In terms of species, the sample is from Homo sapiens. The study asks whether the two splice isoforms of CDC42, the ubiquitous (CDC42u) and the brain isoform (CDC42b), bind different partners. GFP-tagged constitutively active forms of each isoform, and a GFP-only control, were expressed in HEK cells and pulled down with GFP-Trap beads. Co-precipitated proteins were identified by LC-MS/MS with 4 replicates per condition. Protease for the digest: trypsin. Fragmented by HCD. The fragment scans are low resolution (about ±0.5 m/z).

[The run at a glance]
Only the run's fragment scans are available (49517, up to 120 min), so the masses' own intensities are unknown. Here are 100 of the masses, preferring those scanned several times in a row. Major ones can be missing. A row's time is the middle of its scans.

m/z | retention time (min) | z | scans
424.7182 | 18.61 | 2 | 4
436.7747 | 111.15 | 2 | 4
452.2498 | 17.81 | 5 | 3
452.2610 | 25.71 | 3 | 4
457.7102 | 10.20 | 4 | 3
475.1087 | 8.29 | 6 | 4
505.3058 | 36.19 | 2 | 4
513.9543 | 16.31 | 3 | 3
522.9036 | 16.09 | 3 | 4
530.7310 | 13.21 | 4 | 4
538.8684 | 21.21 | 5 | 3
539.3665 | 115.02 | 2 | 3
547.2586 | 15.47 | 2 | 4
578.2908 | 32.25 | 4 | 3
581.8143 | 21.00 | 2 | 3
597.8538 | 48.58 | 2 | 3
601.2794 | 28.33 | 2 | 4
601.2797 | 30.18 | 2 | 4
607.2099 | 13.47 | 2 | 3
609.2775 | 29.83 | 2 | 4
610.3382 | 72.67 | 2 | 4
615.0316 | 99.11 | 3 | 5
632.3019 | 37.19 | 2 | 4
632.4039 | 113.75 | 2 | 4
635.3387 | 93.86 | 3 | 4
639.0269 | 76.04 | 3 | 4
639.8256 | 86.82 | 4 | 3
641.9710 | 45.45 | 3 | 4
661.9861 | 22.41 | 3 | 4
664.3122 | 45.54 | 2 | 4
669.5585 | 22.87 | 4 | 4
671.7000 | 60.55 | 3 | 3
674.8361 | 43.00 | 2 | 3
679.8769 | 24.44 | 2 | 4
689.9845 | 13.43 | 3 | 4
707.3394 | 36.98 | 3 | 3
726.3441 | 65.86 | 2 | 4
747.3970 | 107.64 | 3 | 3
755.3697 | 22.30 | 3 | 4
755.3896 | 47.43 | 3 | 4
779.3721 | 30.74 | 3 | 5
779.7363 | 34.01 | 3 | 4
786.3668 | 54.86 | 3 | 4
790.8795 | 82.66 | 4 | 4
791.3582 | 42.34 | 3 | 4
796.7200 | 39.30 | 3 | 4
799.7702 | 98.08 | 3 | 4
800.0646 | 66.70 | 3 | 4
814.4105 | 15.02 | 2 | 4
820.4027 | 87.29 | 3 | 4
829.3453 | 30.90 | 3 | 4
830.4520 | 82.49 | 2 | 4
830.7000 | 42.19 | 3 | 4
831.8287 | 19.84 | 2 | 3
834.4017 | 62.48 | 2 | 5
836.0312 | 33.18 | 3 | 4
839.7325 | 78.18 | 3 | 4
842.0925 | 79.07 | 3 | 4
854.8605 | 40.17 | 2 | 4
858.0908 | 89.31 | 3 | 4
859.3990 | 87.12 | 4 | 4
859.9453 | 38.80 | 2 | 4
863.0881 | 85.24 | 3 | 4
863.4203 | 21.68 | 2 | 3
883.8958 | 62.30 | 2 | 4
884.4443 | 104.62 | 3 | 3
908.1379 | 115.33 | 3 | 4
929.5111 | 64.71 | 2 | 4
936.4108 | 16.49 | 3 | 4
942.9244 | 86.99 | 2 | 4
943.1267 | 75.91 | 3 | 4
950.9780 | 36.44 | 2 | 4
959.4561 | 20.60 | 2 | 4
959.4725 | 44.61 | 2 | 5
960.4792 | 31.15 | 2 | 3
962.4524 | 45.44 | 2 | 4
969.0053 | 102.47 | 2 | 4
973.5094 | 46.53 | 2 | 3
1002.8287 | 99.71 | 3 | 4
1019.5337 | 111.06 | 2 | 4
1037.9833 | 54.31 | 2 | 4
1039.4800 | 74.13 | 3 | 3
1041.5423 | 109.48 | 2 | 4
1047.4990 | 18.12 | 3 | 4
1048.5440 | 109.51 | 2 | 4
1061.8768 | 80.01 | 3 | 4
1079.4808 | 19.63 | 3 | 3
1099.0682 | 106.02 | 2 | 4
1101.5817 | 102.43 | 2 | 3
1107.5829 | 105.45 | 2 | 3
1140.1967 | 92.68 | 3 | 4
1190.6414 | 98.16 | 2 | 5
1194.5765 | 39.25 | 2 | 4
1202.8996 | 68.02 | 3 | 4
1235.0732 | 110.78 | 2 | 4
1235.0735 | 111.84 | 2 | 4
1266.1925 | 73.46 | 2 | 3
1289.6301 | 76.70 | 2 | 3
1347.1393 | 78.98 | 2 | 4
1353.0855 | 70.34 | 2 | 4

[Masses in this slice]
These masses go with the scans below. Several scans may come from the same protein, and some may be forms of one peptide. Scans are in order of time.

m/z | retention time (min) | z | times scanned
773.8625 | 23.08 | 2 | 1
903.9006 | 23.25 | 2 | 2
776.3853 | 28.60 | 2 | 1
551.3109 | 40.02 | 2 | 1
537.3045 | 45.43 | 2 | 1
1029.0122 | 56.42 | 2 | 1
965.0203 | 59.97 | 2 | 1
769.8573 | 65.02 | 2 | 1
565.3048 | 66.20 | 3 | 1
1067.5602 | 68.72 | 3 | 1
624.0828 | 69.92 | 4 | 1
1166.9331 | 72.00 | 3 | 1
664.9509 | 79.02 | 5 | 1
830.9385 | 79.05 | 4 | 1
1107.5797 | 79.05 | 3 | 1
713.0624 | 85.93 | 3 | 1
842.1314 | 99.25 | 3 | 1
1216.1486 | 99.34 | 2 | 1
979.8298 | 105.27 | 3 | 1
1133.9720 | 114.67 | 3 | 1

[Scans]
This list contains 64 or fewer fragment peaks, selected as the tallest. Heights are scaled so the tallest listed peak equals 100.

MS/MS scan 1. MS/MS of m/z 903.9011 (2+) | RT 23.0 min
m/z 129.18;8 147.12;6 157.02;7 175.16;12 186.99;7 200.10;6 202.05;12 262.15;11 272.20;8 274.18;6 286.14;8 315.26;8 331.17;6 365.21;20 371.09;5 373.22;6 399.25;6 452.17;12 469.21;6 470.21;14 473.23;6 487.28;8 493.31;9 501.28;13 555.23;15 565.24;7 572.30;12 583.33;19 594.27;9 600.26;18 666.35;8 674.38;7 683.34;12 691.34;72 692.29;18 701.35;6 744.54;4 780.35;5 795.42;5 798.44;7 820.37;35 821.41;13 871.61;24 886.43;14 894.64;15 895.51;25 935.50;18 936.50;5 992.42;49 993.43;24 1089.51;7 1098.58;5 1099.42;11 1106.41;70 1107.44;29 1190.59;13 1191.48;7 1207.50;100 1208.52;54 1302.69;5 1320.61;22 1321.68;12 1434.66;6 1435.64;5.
Candidates, best first:
#1 VGESNLTNGDEPTQCSR (0.90)
Source protein: MMS19 nucleotide excision repair protein homolog (MMS19, Q96T76)
Labelled peaks: 175.16 -> y1, 262.15 -> y2, 365.21 -> y3, 493.31 -> y4, 594.27 -> y5, 691.34 -> y6, 820.37 -> y7, 935.50 -> y8, 992.42 -> y9, 1106.41 -> y10, 1207.50 -> y11, 1320.61 -> y12, 1434.66 -> y13, 286.14 -> b3, 373.22 -> b4, 487.28 -> b5, 600.26 -> b6, 701.35 -> b7, 674.38 -> y6-NH3, 1089.51 -> y10-NH3, 1302.69 -> y12-H2O, 469.21 -> b5-H2O, 470.21 -> b5-NH3, 583.33 -> b6-NH3, 683.34 -> b7-H2O, 798.44 -> b8-NH3, 1098.58 -> b11-H2O, 1099.42 -> b11-NH3, 129.18 -> a2, 572.30 -> a6, 692.29 -> y6+i, 821.41 -> y7+i, 936.50 -> y8+i, 993.43 -> y9+i, 1107.44 -> y10+i, 1208.52 -> y11+i, 1321.68 -> y12+i, 1435.64 -> y13+i

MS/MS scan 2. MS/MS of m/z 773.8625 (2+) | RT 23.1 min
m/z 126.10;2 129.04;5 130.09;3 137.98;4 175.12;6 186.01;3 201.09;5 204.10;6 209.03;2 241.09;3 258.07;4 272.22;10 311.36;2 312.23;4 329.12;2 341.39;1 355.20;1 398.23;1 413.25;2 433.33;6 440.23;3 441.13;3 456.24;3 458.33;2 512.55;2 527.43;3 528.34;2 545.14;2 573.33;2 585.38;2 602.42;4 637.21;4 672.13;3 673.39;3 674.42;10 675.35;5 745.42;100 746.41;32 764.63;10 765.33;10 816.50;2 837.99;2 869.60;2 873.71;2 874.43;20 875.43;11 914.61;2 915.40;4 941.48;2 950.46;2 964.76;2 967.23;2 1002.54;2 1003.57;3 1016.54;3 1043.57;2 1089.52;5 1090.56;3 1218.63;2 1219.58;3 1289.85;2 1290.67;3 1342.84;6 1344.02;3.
Candidates, best first:
#1 QEAESQPCTSTLPR (0.90)
Source protein: Protein lin-28 homolog B (LIN28B, Q6ZN17)
Labelled peaks: 175.12 -> y1, 272.22 -> y2, 573.33 -> y5, 674.42 -> y6, 874.43 -> y8, 1002.54 -> y9, 1089.52 -> y10, 1218.63 -> y11, 258.07 -> b2, 329.12 -> b3, 673.39 -> b6, 241.09 -> b2-NH3, 312.23 -> b3-NH3, 440.23 -> b4-H2O, 441.13 -> b4-NH3, 764.63 -> prec-H2O²⁺, 675.35 -> y6+i, 875.43 -> y8+i, 1090.56 -> y10+i

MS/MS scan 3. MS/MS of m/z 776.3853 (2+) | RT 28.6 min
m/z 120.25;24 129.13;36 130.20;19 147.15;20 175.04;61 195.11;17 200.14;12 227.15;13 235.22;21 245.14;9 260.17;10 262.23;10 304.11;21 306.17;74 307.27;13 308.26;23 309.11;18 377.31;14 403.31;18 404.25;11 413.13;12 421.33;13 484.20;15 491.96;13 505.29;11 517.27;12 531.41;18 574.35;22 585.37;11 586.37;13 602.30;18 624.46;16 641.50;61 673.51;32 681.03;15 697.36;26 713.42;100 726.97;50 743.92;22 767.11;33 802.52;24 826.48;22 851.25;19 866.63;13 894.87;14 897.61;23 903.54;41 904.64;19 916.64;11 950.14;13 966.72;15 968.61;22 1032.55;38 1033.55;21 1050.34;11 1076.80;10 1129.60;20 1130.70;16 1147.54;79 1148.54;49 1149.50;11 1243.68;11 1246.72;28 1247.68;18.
Candidates, best first:
#1 TGFVDETEAAKVER (0.99)
Source protein: FIGNL1-interacting regulator of recombination and mitosis (FIRRM, Q9NSG2)
Labelled peaks: 175.04 -> y1, 304.11 -> y2, 403.31 -> y3, 531.41 -> y4, 602.30 -> y5, 673.51 -> y6, 802.52 -> y7, 903.54 -> y8, 1032.55 -> y9, 1147.54 -> y10, 574.35 -> y10²⁺, 1246.72 -> y11, 697.36 -> y12²⁺, 306.17 -> b3, 585.37 -> y5-NH3, 1129.60 -> y10-H2O, 377.31 -> a4, 767.11 -> prec-H2O²⁺, 120.25 -> Imm-F, 904.64 -> y8+i, 1033.55 -> y9+i, 1130.70 -> y10-H2O+i, 1148.54 -> y10+i, 1247.68 -> y11+i

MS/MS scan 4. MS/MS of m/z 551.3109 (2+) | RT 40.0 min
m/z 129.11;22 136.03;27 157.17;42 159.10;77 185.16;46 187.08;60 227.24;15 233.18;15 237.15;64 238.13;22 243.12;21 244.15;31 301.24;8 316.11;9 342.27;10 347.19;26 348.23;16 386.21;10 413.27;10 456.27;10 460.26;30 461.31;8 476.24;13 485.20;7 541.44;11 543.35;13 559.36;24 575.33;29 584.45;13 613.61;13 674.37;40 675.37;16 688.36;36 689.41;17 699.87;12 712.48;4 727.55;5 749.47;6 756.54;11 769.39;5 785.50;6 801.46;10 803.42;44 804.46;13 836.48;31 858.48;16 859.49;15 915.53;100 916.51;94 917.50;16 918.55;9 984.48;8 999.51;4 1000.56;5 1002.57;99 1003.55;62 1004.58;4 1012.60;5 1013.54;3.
Candidates, best first:
#1 VSGGLEVLAEK (0.99)
Source protein: Acidic leucine-rich nuclear phosphoprotein 32 family member A (ANP32A, P39687) (or a close relative)
Labelled peaks: 347.19 -> y3, 460.26 -> y4, 559.36 -> y5, 688.36 -> y6, 801.46 -> y7, 858.48 -> y8, 915.53 -> y9, 1002.57 -> y10, 187.08 -> b2, 244.15 -> b3, 301.24 -> b4, 543.35 -> b6, 129.11 -> y1-H2O, 984.48 -> y10-H2O, 159.10 -> a2, 386.21 -> a5, 727.55 -> a8, 461.31 -> y4+i, 689.41 -> y6+i, 1003.55 -> y10+i

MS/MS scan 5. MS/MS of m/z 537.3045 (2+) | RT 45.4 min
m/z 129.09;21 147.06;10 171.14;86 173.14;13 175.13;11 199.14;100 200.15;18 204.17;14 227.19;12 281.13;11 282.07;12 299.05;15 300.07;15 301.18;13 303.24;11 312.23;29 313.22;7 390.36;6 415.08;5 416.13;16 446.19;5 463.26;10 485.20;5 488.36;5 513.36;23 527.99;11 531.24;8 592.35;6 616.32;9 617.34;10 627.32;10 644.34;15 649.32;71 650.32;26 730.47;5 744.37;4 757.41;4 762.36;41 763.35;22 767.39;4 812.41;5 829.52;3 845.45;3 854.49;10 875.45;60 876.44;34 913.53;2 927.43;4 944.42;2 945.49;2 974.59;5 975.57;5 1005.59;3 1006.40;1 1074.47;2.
Candidates, best first:
#1 VVLLGEGCVGK (0.90)
Source protein: Ras-related protein Rab-21 (RAB21, Q9UL25)
Labelled peaks: 147.06 -> y1, 204.17 -> y2, 303.24 -> y3, 463.26 -> y5, 592.35 -> y6, 649.32 -> y7, 762.36 -> y8, 875.45 -> y9, 974.59 -> y10, 199.14 -> b2, 312.23 -> b3, 927.43 -> b10, 129.09 -> y1-H2O, 446.19 -> y5-NH3, 744.37 -> y8-H2O, 171.14 -> a2, 650.32 -> y7+i, 763.35 -> y8+i, 876.44 -> y9+i

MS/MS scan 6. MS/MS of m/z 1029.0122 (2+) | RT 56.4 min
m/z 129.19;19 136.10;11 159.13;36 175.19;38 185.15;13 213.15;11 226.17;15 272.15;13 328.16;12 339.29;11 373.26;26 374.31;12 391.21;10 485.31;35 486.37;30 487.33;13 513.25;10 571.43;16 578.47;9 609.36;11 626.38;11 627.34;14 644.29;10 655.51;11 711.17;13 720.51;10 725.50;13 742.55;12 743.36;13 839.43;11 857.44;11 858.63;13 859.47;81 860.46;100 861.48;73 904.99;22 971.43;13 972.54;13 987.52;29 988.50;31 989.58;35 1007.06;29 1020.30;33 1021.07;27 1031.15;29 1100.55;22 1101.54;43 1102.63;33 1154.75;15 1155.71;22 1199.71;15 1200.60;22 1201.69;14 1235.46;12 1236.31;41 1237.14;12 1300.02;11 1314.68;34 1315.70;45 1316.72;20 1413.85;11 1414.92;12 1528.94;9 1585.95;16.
Candidates, best first:
#1 LSVTATRENMAYTVECLR (0.90)
Source protein: Cytochrome b-c1 complex subunit 2, mitochondrial (UQCRC2, P22695)
Labelled peaks: 175.19 -> y1, 391.21 -> y3, 720.51 -> y6, 1199.71 -> y10, 1585.95 -> y13, 858.63 -> b8, 972.54 -> b9, 272.15 -> a3, 373.26 -> a4 or y3-H2O, 1020.30 -> prec-H2O²⁺, 136.10 -> Imm-Y

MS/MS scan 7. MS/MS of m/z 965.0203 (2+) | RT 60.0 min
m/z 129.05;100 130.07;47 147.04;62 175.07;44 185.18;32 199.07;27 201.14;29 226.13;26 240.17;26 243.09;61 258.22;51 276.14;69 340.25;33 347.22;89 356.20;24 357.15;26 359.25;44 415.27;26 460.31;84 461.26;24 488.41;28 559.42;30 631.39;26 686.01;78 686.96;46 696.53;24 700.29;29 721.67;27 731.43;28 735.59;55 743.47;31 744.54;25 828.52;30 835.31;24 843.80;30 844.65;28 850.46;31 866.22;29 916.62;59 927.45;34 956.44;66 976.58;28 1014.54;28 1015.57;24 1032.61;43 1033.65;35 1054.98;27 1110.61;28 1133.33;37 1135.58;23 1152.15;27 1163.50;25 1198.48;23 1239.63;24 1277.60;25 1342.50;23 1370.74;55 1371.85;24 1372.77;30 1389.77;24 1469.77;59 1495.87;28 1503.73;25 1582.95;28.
Compared with scan 4, this peptide measures about 827.42 Da heavier. Recurring here: scan 4's y3, y4 and y5. Moved by the same mass: that scan's b2 to 1014.54 (b9 here), b6 to 1370.74 (b13 here).
Candidates, best first:
#1 LELSDNRVSGGLEVLAEK (0.99)
Source protein: Acidic leucine-rich nuclear phosphoprotein 32 family member A (ANP32A, P39687)
Labelled peaks: 147.04 -> y1, 276.14 -> y2, 347.22 -> y3, 460.31 -> y4, 559.42 -> y5, 243.09 -> b2, 356.20 -> b3, 828.52 -> b7, 927.45 -> b8, 1014.54 -> b9, 1370.74 -> b13, 686.01 -> b13²⁺, 1469.77 -> b14, 735.59 -> b14²⁺, 1582.95 -> b15, 129.05 -> y1-H2O, 1239.63 -> y12-H2O, 226.13 -> b2-NH3, 1110.61 -> b11-H2O, 415.27 -> a4, 956.44 -> prec-H2O²⁺, 461.26 -> y4+i

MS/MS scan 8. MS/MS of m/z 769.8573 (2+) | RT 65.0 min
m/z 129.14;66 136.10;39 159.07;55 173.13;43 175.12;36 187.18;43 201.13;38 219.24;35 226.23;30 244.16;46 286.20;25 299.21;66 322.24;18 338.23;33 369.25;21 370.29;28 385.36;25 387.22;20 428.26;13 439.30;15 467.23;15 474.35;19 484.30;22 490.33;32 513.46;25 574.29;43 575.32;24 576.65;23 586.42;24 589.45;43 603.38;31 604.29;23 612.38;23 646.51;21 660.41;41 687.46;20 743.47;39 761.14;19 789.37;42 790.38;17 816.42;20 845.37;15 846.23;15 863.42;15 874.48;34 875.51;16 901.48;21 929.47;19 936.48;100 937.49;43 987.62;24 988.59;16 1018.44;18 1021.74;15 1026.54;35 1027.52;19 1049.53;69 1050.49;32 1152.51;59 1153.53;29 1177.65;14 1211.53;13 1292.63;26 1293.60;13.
Candidates, best first:
#1 GDLTCLEERCPFR (0.90)
Source protein: ATP-binding cassette sub-family G member 4 (ABCG4, Q9H172)
Labelled peaks: 175.12 -> y1, 322.24 -> y2, 936.48 -> y7, 1049.53 -> y8, 1152.51 -> y9, 173.13 -> b2, 286.20 -> b3, 387.22 -> b4, 490.33 -> b5, 603.38 -> b6, 660.41 -> y5-H2O, 369.25 -> b4-H2O, 761.14 -> prec-H2O²⁺, 937.49 -> y7+i, 1050.49 -> y8+i, 1153.53 -> y9+i

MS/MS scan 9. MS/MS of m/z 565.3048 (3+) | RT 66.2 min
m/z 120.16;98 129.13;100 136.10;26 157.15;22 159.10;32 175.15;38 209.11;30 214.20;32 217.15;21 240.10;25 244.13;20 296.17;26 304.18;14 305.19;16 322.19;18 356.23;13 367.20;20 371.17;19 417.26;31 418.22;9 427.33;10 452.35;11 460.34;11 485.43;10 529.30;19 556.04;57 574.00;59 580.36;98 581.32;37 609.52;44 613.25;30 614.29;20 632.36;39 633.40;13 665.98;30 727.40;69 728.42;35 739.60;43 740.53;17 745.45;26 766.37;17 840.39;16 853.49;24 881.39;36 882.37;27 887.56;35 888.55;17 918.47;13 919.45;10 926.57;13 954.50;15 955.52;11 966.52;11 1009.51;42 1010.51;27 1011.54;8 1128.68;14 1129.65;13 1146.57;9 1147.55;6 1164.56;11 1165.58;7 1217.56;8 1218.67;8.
Candidates, best first: unknown

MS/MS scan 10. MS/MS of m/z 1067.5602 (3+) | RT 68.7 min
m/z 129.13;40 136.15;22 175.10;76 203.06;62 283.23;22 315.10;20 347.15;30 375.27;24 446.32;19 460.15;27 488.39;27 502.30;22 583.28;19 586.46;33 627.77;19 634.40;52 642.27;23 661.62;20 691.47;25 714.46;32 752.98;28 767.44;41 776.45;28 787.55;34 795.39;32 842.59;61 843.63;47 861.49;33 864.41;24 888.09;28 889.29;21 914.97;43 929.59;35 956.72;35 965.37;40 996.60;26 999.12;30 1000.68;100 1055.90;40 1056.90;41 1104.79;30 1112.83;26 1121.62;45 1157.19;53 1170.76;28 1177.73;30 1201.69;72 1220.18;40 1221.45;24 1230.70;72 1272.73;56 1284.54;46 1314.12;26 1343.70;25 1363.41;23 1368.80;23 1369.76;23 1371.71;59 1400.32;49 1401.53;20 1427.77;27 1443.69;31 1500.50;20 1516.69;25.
Candidates, best first:
#1 QRFFTDNVPALVQGFHAAPQDVKPNYLK (0.90)
Source protein: MMS19 nucleotide excision repair protein homolog (MMS19, Q96T76)
Labelled peaks: 634.40 -> y5, 861.49 -> y7, 1201.69 -> y10, 1272.73 -> y11, 1343.70 -> y12, 956.72 -> y17²⁺, 795.39 -> b6, 1516.69 -> b13, 787.55 -> b14²⁺, 929.59 -> b16²⁺, 965.37 -> b17²⁺, 1000.68 -> b18²⁺, 1170.76 -> b21²⁺, 1220.18 -> b22²⁺, 1284.54 -> b23²⁺, 129.13 -> y1-H2O, 1104.79 -> y9 or b20-NH3²⁺, 136.15 -> Imm-Y

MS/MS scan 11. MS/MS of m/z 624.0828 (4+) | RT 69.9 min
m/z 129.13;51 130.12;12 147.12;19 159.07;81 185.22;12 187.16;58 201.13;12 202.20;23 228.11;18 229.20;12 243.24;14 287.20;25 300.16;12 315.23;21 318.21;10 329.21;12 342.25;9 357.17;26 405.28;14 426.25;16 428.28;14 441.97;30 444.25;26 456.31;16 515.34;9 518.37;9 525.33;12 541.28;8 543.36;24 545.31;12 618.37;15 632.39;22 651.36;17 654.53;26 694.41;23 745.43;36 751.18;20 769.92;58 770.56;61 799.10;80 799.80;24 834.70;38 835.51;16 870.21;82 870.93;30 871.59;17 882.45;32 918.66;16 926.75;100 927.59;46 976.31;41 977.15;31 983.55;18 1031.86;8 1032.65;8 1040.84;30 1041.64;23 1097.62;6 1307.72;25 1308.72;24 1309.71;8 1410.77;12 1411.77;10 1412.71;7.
Candidates, best first:
#1 VSGGLEVLAEKCPNLTHLNLSGNK (0.90)
Source protein: Acidic leucine-rich nuclear phosphoprotein 32 family member A (ANP32A, P39687)
Labelled peaks: 147.12 -> y1, 318.21 -> y3, 405.28 -> y4, 518.37 -> y5, 632.39 -> y6, 745.43 -> y7, 882.45 -> y8, 441.97 -> y8²⁺, 983.55 -> y9, 1307.72 -> y12, 654.53 -> y12²⁺, 1410.77 -> y13, 769.92 -> y14²⁺, 834.70 -> y15²⁺, 870.21 -> y16²⁺, 926.75 -> y17²⁺, 618.37 -> y17³⁺, 976.31 -> y18²⁺, 651.36 -> y18³⁺, 1040.84 -> y19²⁺, 694.41 -> y19³⁺, 799.10 -> y23³⁺, 187.16 -> b2, 543.36 -> b6, 129.13 -> y1-H2O, 243.24 -> y2-H2O, 300.16 -> y3-H2O, 525.33 -> b6-H2O, 159.07 -> a2, 1308.72 -> y12+i, 1411.77 -> y13+i

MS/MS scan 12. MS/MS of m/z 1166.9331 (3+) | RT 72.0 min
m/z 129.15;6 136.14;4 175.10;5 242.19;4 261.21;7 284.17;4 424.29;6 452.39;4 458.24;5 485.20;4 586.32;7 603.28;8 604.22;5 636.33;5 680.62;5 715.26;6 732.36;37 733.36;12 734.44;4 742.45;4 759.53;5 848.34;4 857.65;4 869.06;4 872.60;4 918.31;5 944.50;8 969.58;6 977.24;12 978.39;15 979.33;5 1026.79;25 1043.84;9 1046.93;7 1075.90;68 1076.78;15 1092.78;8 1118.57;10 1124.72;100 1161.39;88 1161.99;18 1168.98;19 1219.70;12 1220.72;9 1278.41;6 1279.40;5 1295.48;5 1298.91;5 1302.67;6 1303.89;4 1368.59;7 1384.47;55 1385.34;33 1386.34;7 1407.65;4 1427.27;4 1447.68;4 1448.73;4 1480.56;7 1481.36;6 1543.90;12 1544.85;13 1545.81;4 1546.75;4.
Candidates, best first:
#1 LFYVPQRPYMTLGTLRDQVIYPDGREDQK (0.90)
Source protein: ATP-binding cassette sub-family D member 3 (ABCD3, P28288)
Labelled peaks: 732.36 -> y6, 944.50 -> y8, 1447.68 -> y12, 261.21 -> b2, 424.29 -> b3, 1026.79 -> b17²⁺, 1278.41 -> b21²⁺, 1384.47 -> b23²⁺, 1075.90 -> b27³⁺, 1118.57 -> b28³⁺, 129.15 -> y1-H2O, 1302.67 -> y11-NH3, 603.28 -> b5-NH3, 1161.39 -> prec-H2O³⁺, 136.14 -> Imm-Y, 733.36 -> y6+i, 1448.73 -> y12+i

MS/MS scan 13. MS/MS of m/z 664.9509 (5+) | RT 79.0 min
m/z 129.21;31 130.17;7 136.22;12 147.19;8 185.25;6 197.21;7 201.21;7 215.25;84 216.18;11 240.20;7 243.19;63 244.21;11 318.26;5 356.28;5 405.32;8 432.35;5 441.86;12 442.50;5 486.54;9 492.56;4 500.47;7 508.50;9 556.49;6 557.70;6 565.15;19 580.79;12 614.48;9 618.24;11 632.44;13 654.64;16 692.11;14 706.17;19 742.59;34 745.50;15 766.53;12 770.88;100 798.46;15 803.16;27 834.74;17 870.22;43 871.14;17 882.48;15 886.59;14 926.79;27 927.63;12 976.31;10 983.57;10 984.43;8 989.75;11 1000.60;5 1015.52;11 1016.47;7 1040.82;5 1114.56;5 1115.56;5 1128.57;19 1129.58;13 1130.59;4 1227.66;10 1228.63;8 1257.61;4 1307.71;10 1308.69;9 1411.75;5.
Against scan 11, the neutral mass is about 827.42 Da heavier. Recurring here: that scan's y12, y12²⁺, y15²⁺, y16²⁺, y17²⁺, y17³⁺, y18²⁺ and y19²⁺.
Candidates, best first:
#1 LELSDNRVSGGLEVLAEKCPNLTHLNLSGNK (0.90)
Source protein: Acidic leucine-rich nuclear phosphoprotein 32 family member A (ANP32A, P39687)
Labelled peaks: 147.19 -> y1, 318.26 -> y3, 405.32 -> y4, 632.44 -> y6, 745.50 -> y7, 882.48 -> y8, 441.86 -> y8²⁺, 983.57 -> y9, 492.56 -> y9²⁺, 1307.71 -> y12, 654.64 -> y12²⁺, 706.17 -> y13²⁺, 834.74 -> y15²⁺, 870.22 -> y16²⁺, 926.79 -> y17²⁺, 618.24 -> y17³⁺, 976.31 -> y18²⁺, 1040.82 -> y19²⁺, 243.19 -> b2, 356.28 -> b3, 1128.57 -> b11, 565.15 -> b11²⁺, 742.59 -> b21³⁺, 129.21 -> y1-H2O, 500.47 -> y5-H2O, 215.25 -> a2, 984.43 -> y9+i, 1129.58 -> b11+i, 1308.69 -> y12+i

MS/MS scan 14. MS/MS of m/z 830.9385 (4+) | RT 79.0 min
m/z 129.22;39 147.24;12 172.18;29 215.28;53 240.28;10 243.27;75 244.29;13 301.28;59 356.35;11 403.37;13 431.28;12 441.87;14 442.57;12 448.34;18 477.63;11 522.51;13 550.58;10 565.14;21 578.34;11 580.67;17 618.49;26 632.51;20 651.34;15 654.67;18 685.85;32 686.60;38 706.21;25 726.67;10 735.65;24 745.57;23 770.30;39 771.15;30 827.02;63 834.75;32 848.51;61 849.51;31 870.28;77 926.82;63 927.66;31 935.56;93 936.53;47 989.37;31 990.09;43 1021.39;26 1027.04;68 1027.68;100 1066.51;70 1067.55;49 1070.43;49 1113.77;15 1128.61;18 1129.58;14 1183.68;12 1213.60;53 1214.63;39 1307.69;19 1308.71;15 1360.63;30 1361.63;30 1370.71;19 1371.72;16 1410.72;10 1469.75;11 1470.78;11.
Same neutral mass as scan 13, in a different charge state and at about the same time. Recurring here: scan 13's y7, y8²⁺, y12, y12²⁺, y13²⁺, y15²⁺, y16²⁺ and y17²⁺.
Candidates, best first:
#1 LELSDNRVSGGLEVLAEKCPNLTHLNLSGNK (0.90)
Source protein: Acidic leucine-rich nuclear phosphoprotein 32 family member A (ANP32A, P39687)
Labelled peaks: 147.24 -> y1, 632.51 -> y6, 745.57 -> y7, 441.87 -> y8²⁺, 1307.69 -> y12, 654.67 -> y12²⁺, 1410.72 -> y13, 706.21 -> y13²⁺, 834.75 -> y15²⁺, 870.28 -> y16²⁺, 580.67 -> y16³⁺, 926.82 -> y17²⁺, 651.34 -> y18³⁺, 989.37 -> y28³⁺, 1027.04 -> y29³⁺, 356.35 -> b3, 1128.61 -> b11, 565.14 -> b11²⁺, 1370.71 -> b13, 685.85 -> b13²⁺, 1469.75 -> b14, 735.65 -> b14²⁺, 935.56 -> b26³⁺, 129.22 -> y1-H2O, 215.28 -> a2, 243.27 -> b2 or y2-H2O, 1129.58 -> b11+i, 1308.71 -> y12+i, 1371.72 -> b13+i, 1470.78 -> b14+i

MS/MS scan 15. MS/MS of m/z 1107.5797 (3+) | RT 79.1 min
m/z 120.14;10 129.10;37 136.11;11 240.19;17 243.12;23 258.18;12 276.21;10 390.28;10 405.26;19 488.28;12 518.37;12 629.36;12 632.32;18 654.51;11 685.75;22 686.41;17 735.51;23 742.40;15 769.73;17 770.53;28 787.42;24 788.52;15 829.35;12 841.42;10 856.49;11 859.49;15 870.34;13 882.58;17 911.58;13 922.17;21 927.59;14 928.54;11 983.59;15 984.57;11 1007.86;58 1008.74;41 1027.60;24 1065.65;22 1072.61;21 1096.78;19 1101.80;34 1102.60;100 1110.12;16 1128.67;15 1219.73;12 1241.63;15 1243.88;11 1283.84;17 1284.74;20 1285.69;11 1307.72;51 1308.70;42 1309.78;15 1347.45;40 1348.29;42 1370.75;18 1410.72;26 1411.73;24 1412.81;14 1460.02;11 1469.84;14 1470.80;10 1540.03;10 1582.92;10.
Same neutral mass as scan 13, at another charge and at about the same time. Shared peaks include scan 13's b21³⁺, y4, y6, y8, y9, y12, y12²⁺ and y16²⁺.
Candidates, best first:
#1 LELSDNRVSGGLEVLAEKCPNLTHLNLSGNK (0.90)
Source protein: Acidic leucine-rich nuclear phosphoprotein 32 family member A (ANP32A, P39687)
Labelled peaks: 405.26 -> y4, 518.37 -> y5, 632.32 -> y6, 882.58 -> y8, 983.59 -> y9, 1307.72 -> y12, 654.51 -> y12²⁺, 1410.72 -> y13, 870.34 -> y16²⁺, 922.17 -> y26³⁺, 1540.03 -> y29²⁺, 243.12 -> b2, 927.59 -> b8, 1128.67 -> b11, 1241.63 -> b12, 1370.75 -> b13, 1469.84 -> b14, 735.51 -> b14²⁺, 1582.92 -> b15, 1007.86 -> b19²⁺, 742.40 -> b21³⁺, 859.49 -> b24³⁺, 129.10 -> y1-H2O, 1101.80 -> prec-H2O³⁺, 984.57 -> y9+i, 1308.70 -> y12+i, 1411.73 -> y13+i, 1470.80 -> b14+i

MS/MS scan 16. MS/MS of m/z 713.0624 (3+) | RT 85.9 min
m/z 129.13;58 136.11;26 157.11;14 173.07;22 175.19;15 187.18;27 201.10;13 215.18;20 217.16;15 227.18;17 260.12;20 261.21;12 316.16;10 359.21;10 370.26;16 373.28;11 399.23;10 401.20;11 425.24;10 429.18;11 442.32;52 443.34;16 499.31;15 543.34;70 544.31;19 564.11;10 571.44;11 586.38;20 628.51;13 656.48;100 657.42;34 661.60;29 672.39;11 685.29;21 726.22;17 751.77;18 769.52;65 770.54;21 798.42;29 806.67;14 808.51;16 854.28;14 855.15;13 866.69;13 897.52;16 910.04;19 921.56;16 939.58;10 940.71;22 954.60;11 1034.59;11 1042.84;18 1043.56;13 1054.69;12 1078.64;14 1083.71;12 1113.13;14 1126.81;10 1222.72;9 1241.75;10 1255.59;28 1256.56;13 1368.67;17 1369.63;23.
Candidates, best first:
#1 KQLPDCIVGEDGLILTPLGR (0.90)
Source protein: Sphingomyelin phosphodiesterase 4 (SMPD4, Q9NXE4)
Labelled peaks: 175.19 -> y1, 442.32 -> y4, 543.34 -> y5, 656.48 -> y6, 769.52 -> y7, 939.58 -> y9, 1054.69 -> y10, 129.13 -> b2²⁺, 370.26 -> b3, 798.42 -> b7, 897.52 -> b8, 954.60 -> b9, 1255.59 -> b12, 628.51 -> b12²⁺, 1368.67 -> b13, 157.11 -> y1-H2O, 425.24 -> y4-NH3, 921.56 -> y9-H2O, 1222.72 -> y12-H2O, 685.29 -> b6 or b13²⁺, 443.34 -> y4+i, 544.31 -> y5+i, 657.42 -> y6+i, 770.54 -> y7+i, 1256.56 -> b12+i

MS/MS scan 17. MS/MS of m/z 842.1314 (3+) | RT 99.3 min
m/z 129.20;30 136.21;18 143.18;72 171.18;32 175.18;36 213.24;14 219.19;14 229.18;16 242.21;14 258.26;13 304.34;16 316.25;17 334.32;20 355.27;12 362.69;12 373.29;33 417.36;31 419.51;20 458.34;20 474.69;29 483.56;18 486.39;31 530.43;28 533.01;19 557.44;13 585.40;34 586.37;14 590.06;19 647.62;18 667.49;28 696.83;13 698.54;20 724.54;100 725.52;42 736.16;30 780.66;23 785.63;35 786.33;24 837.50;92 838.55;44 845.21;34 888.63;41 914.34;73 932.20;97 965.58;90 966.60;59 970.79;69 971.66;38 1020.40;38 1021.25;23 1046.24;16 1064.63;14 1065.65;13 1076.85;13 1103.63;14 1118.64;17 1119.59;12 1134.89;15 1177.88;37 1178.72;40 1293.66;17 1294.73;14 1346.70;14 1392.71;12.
Candidates, best first:
#1 GISDLVLKEYLDNVQLGHILER (0.99)
Source protein: ATP-binding cassette sub-family D member 3 (ABCD3, P28288)
Labelled peaks: 175.18 -> y1, 304.34 -> y2, 417.36 -> y3, 530.43 -> y4, 667.49 -> y5, 334.32 -> y5²⁺, 724.54 -> y6, 362.69 -> y6²⁺, 837.50 -> y7, 419.51 -> y7²⁺, 965.58 -> y8, 483.56 -> y8²⁺, 1064.63 -> y9, 533.01 -> y9²⁺, 1178.72 -> y10, 590.06 -> y10²⁺, 1293.66 -> y11, 785.63 -> y13²⁺, 914.34 -> y15²⁺, 970.79 -> y16²⁺, 1020.40 -> y17²⁺, 1076.85 -> y18²⁺, 1177.88 -> y20²⁺, 171.18 -> b2, 258.26 -> b3, 373.29 -> b4, 486.39 -> b5, 585.40 -> b6, 698.54 -> b7, 1118.64 -> b10, 1346.70 -> b12, 780.66 -> b14²⁺, 355.27 -> b4-H2O, 143.18 -> a2, 458.34 -> a5, 557.44 -> a6, 647.62 -> y11²⁺ or y16³⁺, 136.21 -> Imm-Y, 586.37 -> b6+i, 725.52 -> y6+i, 838.55 -> y7+i, 966.60 -> y8+i, 1119.59 -> b10+i, 1294.73 -> y11+i

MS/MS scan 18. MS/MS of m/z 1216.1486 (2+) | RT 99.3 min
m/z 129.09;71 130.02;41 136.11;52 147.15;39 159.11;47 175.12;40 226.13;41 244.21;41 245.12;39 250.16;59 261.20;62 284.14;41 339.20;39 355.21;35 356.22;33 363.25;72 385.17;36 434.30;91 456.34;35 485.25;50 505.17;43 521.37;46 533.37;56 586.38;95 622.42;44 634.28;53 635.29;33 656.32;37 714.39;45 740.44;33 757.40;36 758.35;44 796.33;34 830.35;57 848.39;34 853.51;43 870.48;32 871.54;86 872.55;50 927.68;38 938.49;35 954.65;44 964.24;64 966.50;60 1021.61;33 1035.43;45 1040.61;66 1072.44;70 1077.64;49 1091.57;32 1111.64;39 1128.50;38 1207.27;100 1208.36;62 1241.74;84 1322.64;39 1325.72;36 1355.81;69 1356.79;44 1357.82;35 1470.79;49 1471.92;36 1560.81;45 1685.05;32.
Candidates, best first:
#1 LFEDELTLDNLTRPQLVALCK (0.90)
Source protein: Mitochondrial proton/calcium exchanger protein (LETM1, O95202)
Labelled peaks: 147.15 -> y1, 250.16 -> y2, 363.25 -> y3, 434.30 -> y4, 533.37 -> y5, 871.54 -> y8, 1241.74 -> y11, 1355.81 -> y12, 1470.79 -> y13, 1685.05 -> y15, 964.24 -> y17²⁺, 1021.61 -> y18²⁺, 261.20 -> b2, 505.17 -> b4, 634.28 -> b5, 848.39 -> b7, 1560.81 -> b13, 129.09 -> y1-H2O, 853.51 -> y8-H2O, 1207.27 -> prec-H2O²⁺, 872.55 -> y8+i, 1356.79 -> y12+i, 1471.92 -> y13+i

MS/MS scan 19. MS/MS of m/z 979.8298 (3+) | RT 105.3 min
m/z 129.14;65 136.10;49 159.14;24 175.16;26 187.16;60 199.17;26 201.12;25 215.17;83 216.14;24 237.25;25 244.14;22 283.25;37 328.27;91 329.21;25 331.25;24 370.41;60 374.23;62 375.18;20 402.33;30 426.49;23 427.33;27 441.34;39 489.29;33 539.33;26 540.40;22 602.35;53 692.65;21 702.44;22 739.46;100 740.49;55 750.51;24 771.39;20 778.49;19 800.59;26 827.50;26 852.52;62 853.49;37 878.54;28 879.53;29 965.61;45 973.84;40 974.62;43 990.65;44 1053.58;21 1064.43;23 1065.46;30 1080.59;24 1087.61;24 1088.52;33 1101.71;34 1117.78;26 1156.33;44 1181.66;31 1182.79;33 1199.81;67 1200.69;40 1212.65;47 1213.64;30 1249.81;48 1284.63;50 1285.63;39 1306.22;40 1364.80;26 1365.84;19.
Candidates, best first:
#1 TLLIVSHDQGFLDDVCTDIIHLDAQR (0.90)
Source protein: ATP-binding cassette sub-family F member 1 (ABCF1, Q8NE71)
Labelled peaks: 175.16 -> y1, 374.23 -> y3, 489.29 -> y4, 602.35 -> y5, 739.46 -> y6, 370.41 -> y6²⁺, 852.52 -> y7, 965.61 -> y8, 1080.59 -> y9, 1181.66 -> y10, 1284.63 -> y11, 692.65 -> y12²⁺, 1087.61 -> y19²⁺, 1156.33 -> y20²⁺, 771.39 -> y20³⁺, 1199.81 -> y21²⁺, 215.17 -> b2, 328.27 -> b3, 441.34 -> b4, 879.53 -> b8, 827.50 -> b15²⁺, 187.16 -> a2, 973.84 -> prec-H2O³⁺, 375.18 -> y3+i, 740.49 -> y6+i, 853.49 -> y7+i, 1285.63 -> y11+i

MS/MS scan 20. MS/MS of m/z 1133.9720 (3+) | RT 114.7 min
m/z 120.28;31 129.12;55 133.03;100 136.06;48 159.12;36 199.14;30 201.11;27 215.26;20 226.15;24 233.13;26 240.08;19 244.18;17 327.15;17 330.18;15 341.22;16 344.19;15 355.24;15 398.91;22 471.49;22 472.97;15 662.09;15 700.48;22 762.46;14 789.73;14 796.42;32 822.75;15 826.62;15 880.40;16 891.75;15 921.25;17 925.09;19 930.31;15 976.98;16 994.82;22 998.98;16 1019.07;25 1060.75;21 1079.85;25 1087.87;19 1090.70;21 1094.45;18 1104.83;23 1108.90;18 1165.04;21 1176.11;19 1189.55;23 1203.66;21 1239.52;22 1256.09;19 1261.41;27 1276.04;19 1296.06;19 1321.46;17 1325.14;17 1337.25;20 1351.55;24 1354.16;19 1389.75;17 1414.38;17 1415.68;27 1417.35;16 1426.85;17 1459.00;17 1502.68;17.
Candidates, best first: not identified

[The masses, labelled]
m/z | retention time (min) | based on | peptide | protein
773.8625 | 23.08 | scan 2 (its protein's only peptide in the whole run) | QEAESQPCTSTLPR | LIN28B (rests on one peptide)
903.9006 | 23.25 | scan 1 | VGESNLTNGDEPTQCSR | MMS19
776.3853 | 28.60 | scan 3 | TGFVDETEAAKVER | FIRRM
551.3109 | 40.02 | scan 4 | VSGGLEVLAEK | ANP32A (or a close relative)
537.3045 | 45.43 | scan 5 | VVLLGEGCVGK | RAB21
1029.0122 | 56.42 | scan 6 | LSVTATRENMAYTVECLR | UQCRC2
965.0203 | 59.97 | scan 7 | LELSDNRVSGGLEVLAEK | ANP32A
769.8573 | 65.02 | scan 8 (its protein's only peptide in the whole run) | GDLTCLEERCPFR | ABCG4 (rests on one peptide)
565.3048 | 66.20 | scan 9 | unknown | -
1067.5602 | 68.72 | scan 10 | QRFFTDNVPALVQGFHAAPQDVKPNYLK | MMS19
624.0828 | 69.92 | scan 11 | VSGGLEVLAEKCPNLTHLNLSGNK | ANP32A
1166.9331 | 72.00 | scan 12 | LFYVPQRPYMTLGTLRDQVIYPDGREDQK | ABCD3
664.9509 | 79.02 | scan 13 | LELSDNRVSGGLEVLAEKCPNLTHLNLSGNK | ANP32A
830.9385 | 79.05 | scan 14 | LELSDNRVSGGLEVLAEKCPNLTHLNLSGNK | ANP32A
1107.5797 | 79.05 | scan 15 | LELSDNRVSGGLEVLAEKCPNLTHLNLSGNK | ANP32A
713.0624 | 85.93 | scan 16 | KQLPDCIVGEDGLILTPLGR | SMPD4
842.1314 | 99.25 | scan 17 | GISDLVLKEYLDNVQLGHILER | ABCD3
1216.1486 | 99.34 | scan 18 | LFEDELTLDNLTRPQLVALCK | LETM1
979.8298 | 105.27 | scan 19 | TLLIVSHDQGFLDDVCTDIIHLDAQR | ABCF1
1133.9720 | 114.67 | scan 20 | unknown | -

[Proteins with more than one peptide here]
- Scans 1 and 10: 2 peptides of MMS19 nucleotide excision repair protein homolog (MMS19, Q96T76). These scans cover residues 535-551 and 866-893 of its 1030 residues.
- Scans 4, 7, 11, 13, 14 and 15: 4 peptides of Acidic leucine-rich nuclear phosphoprotein 32 family member A (ANP32A, P39687). These scans cover residues 69-99 of its 249 residues. 1 of the peptides could also come from a close relative.
- Scans 12 and 17: 2 peptides of ATP-binding cassette sub-family D member 3 (ABCD3, P28288). These scans cover residues 505-533 and 536-557 of its 659 residues.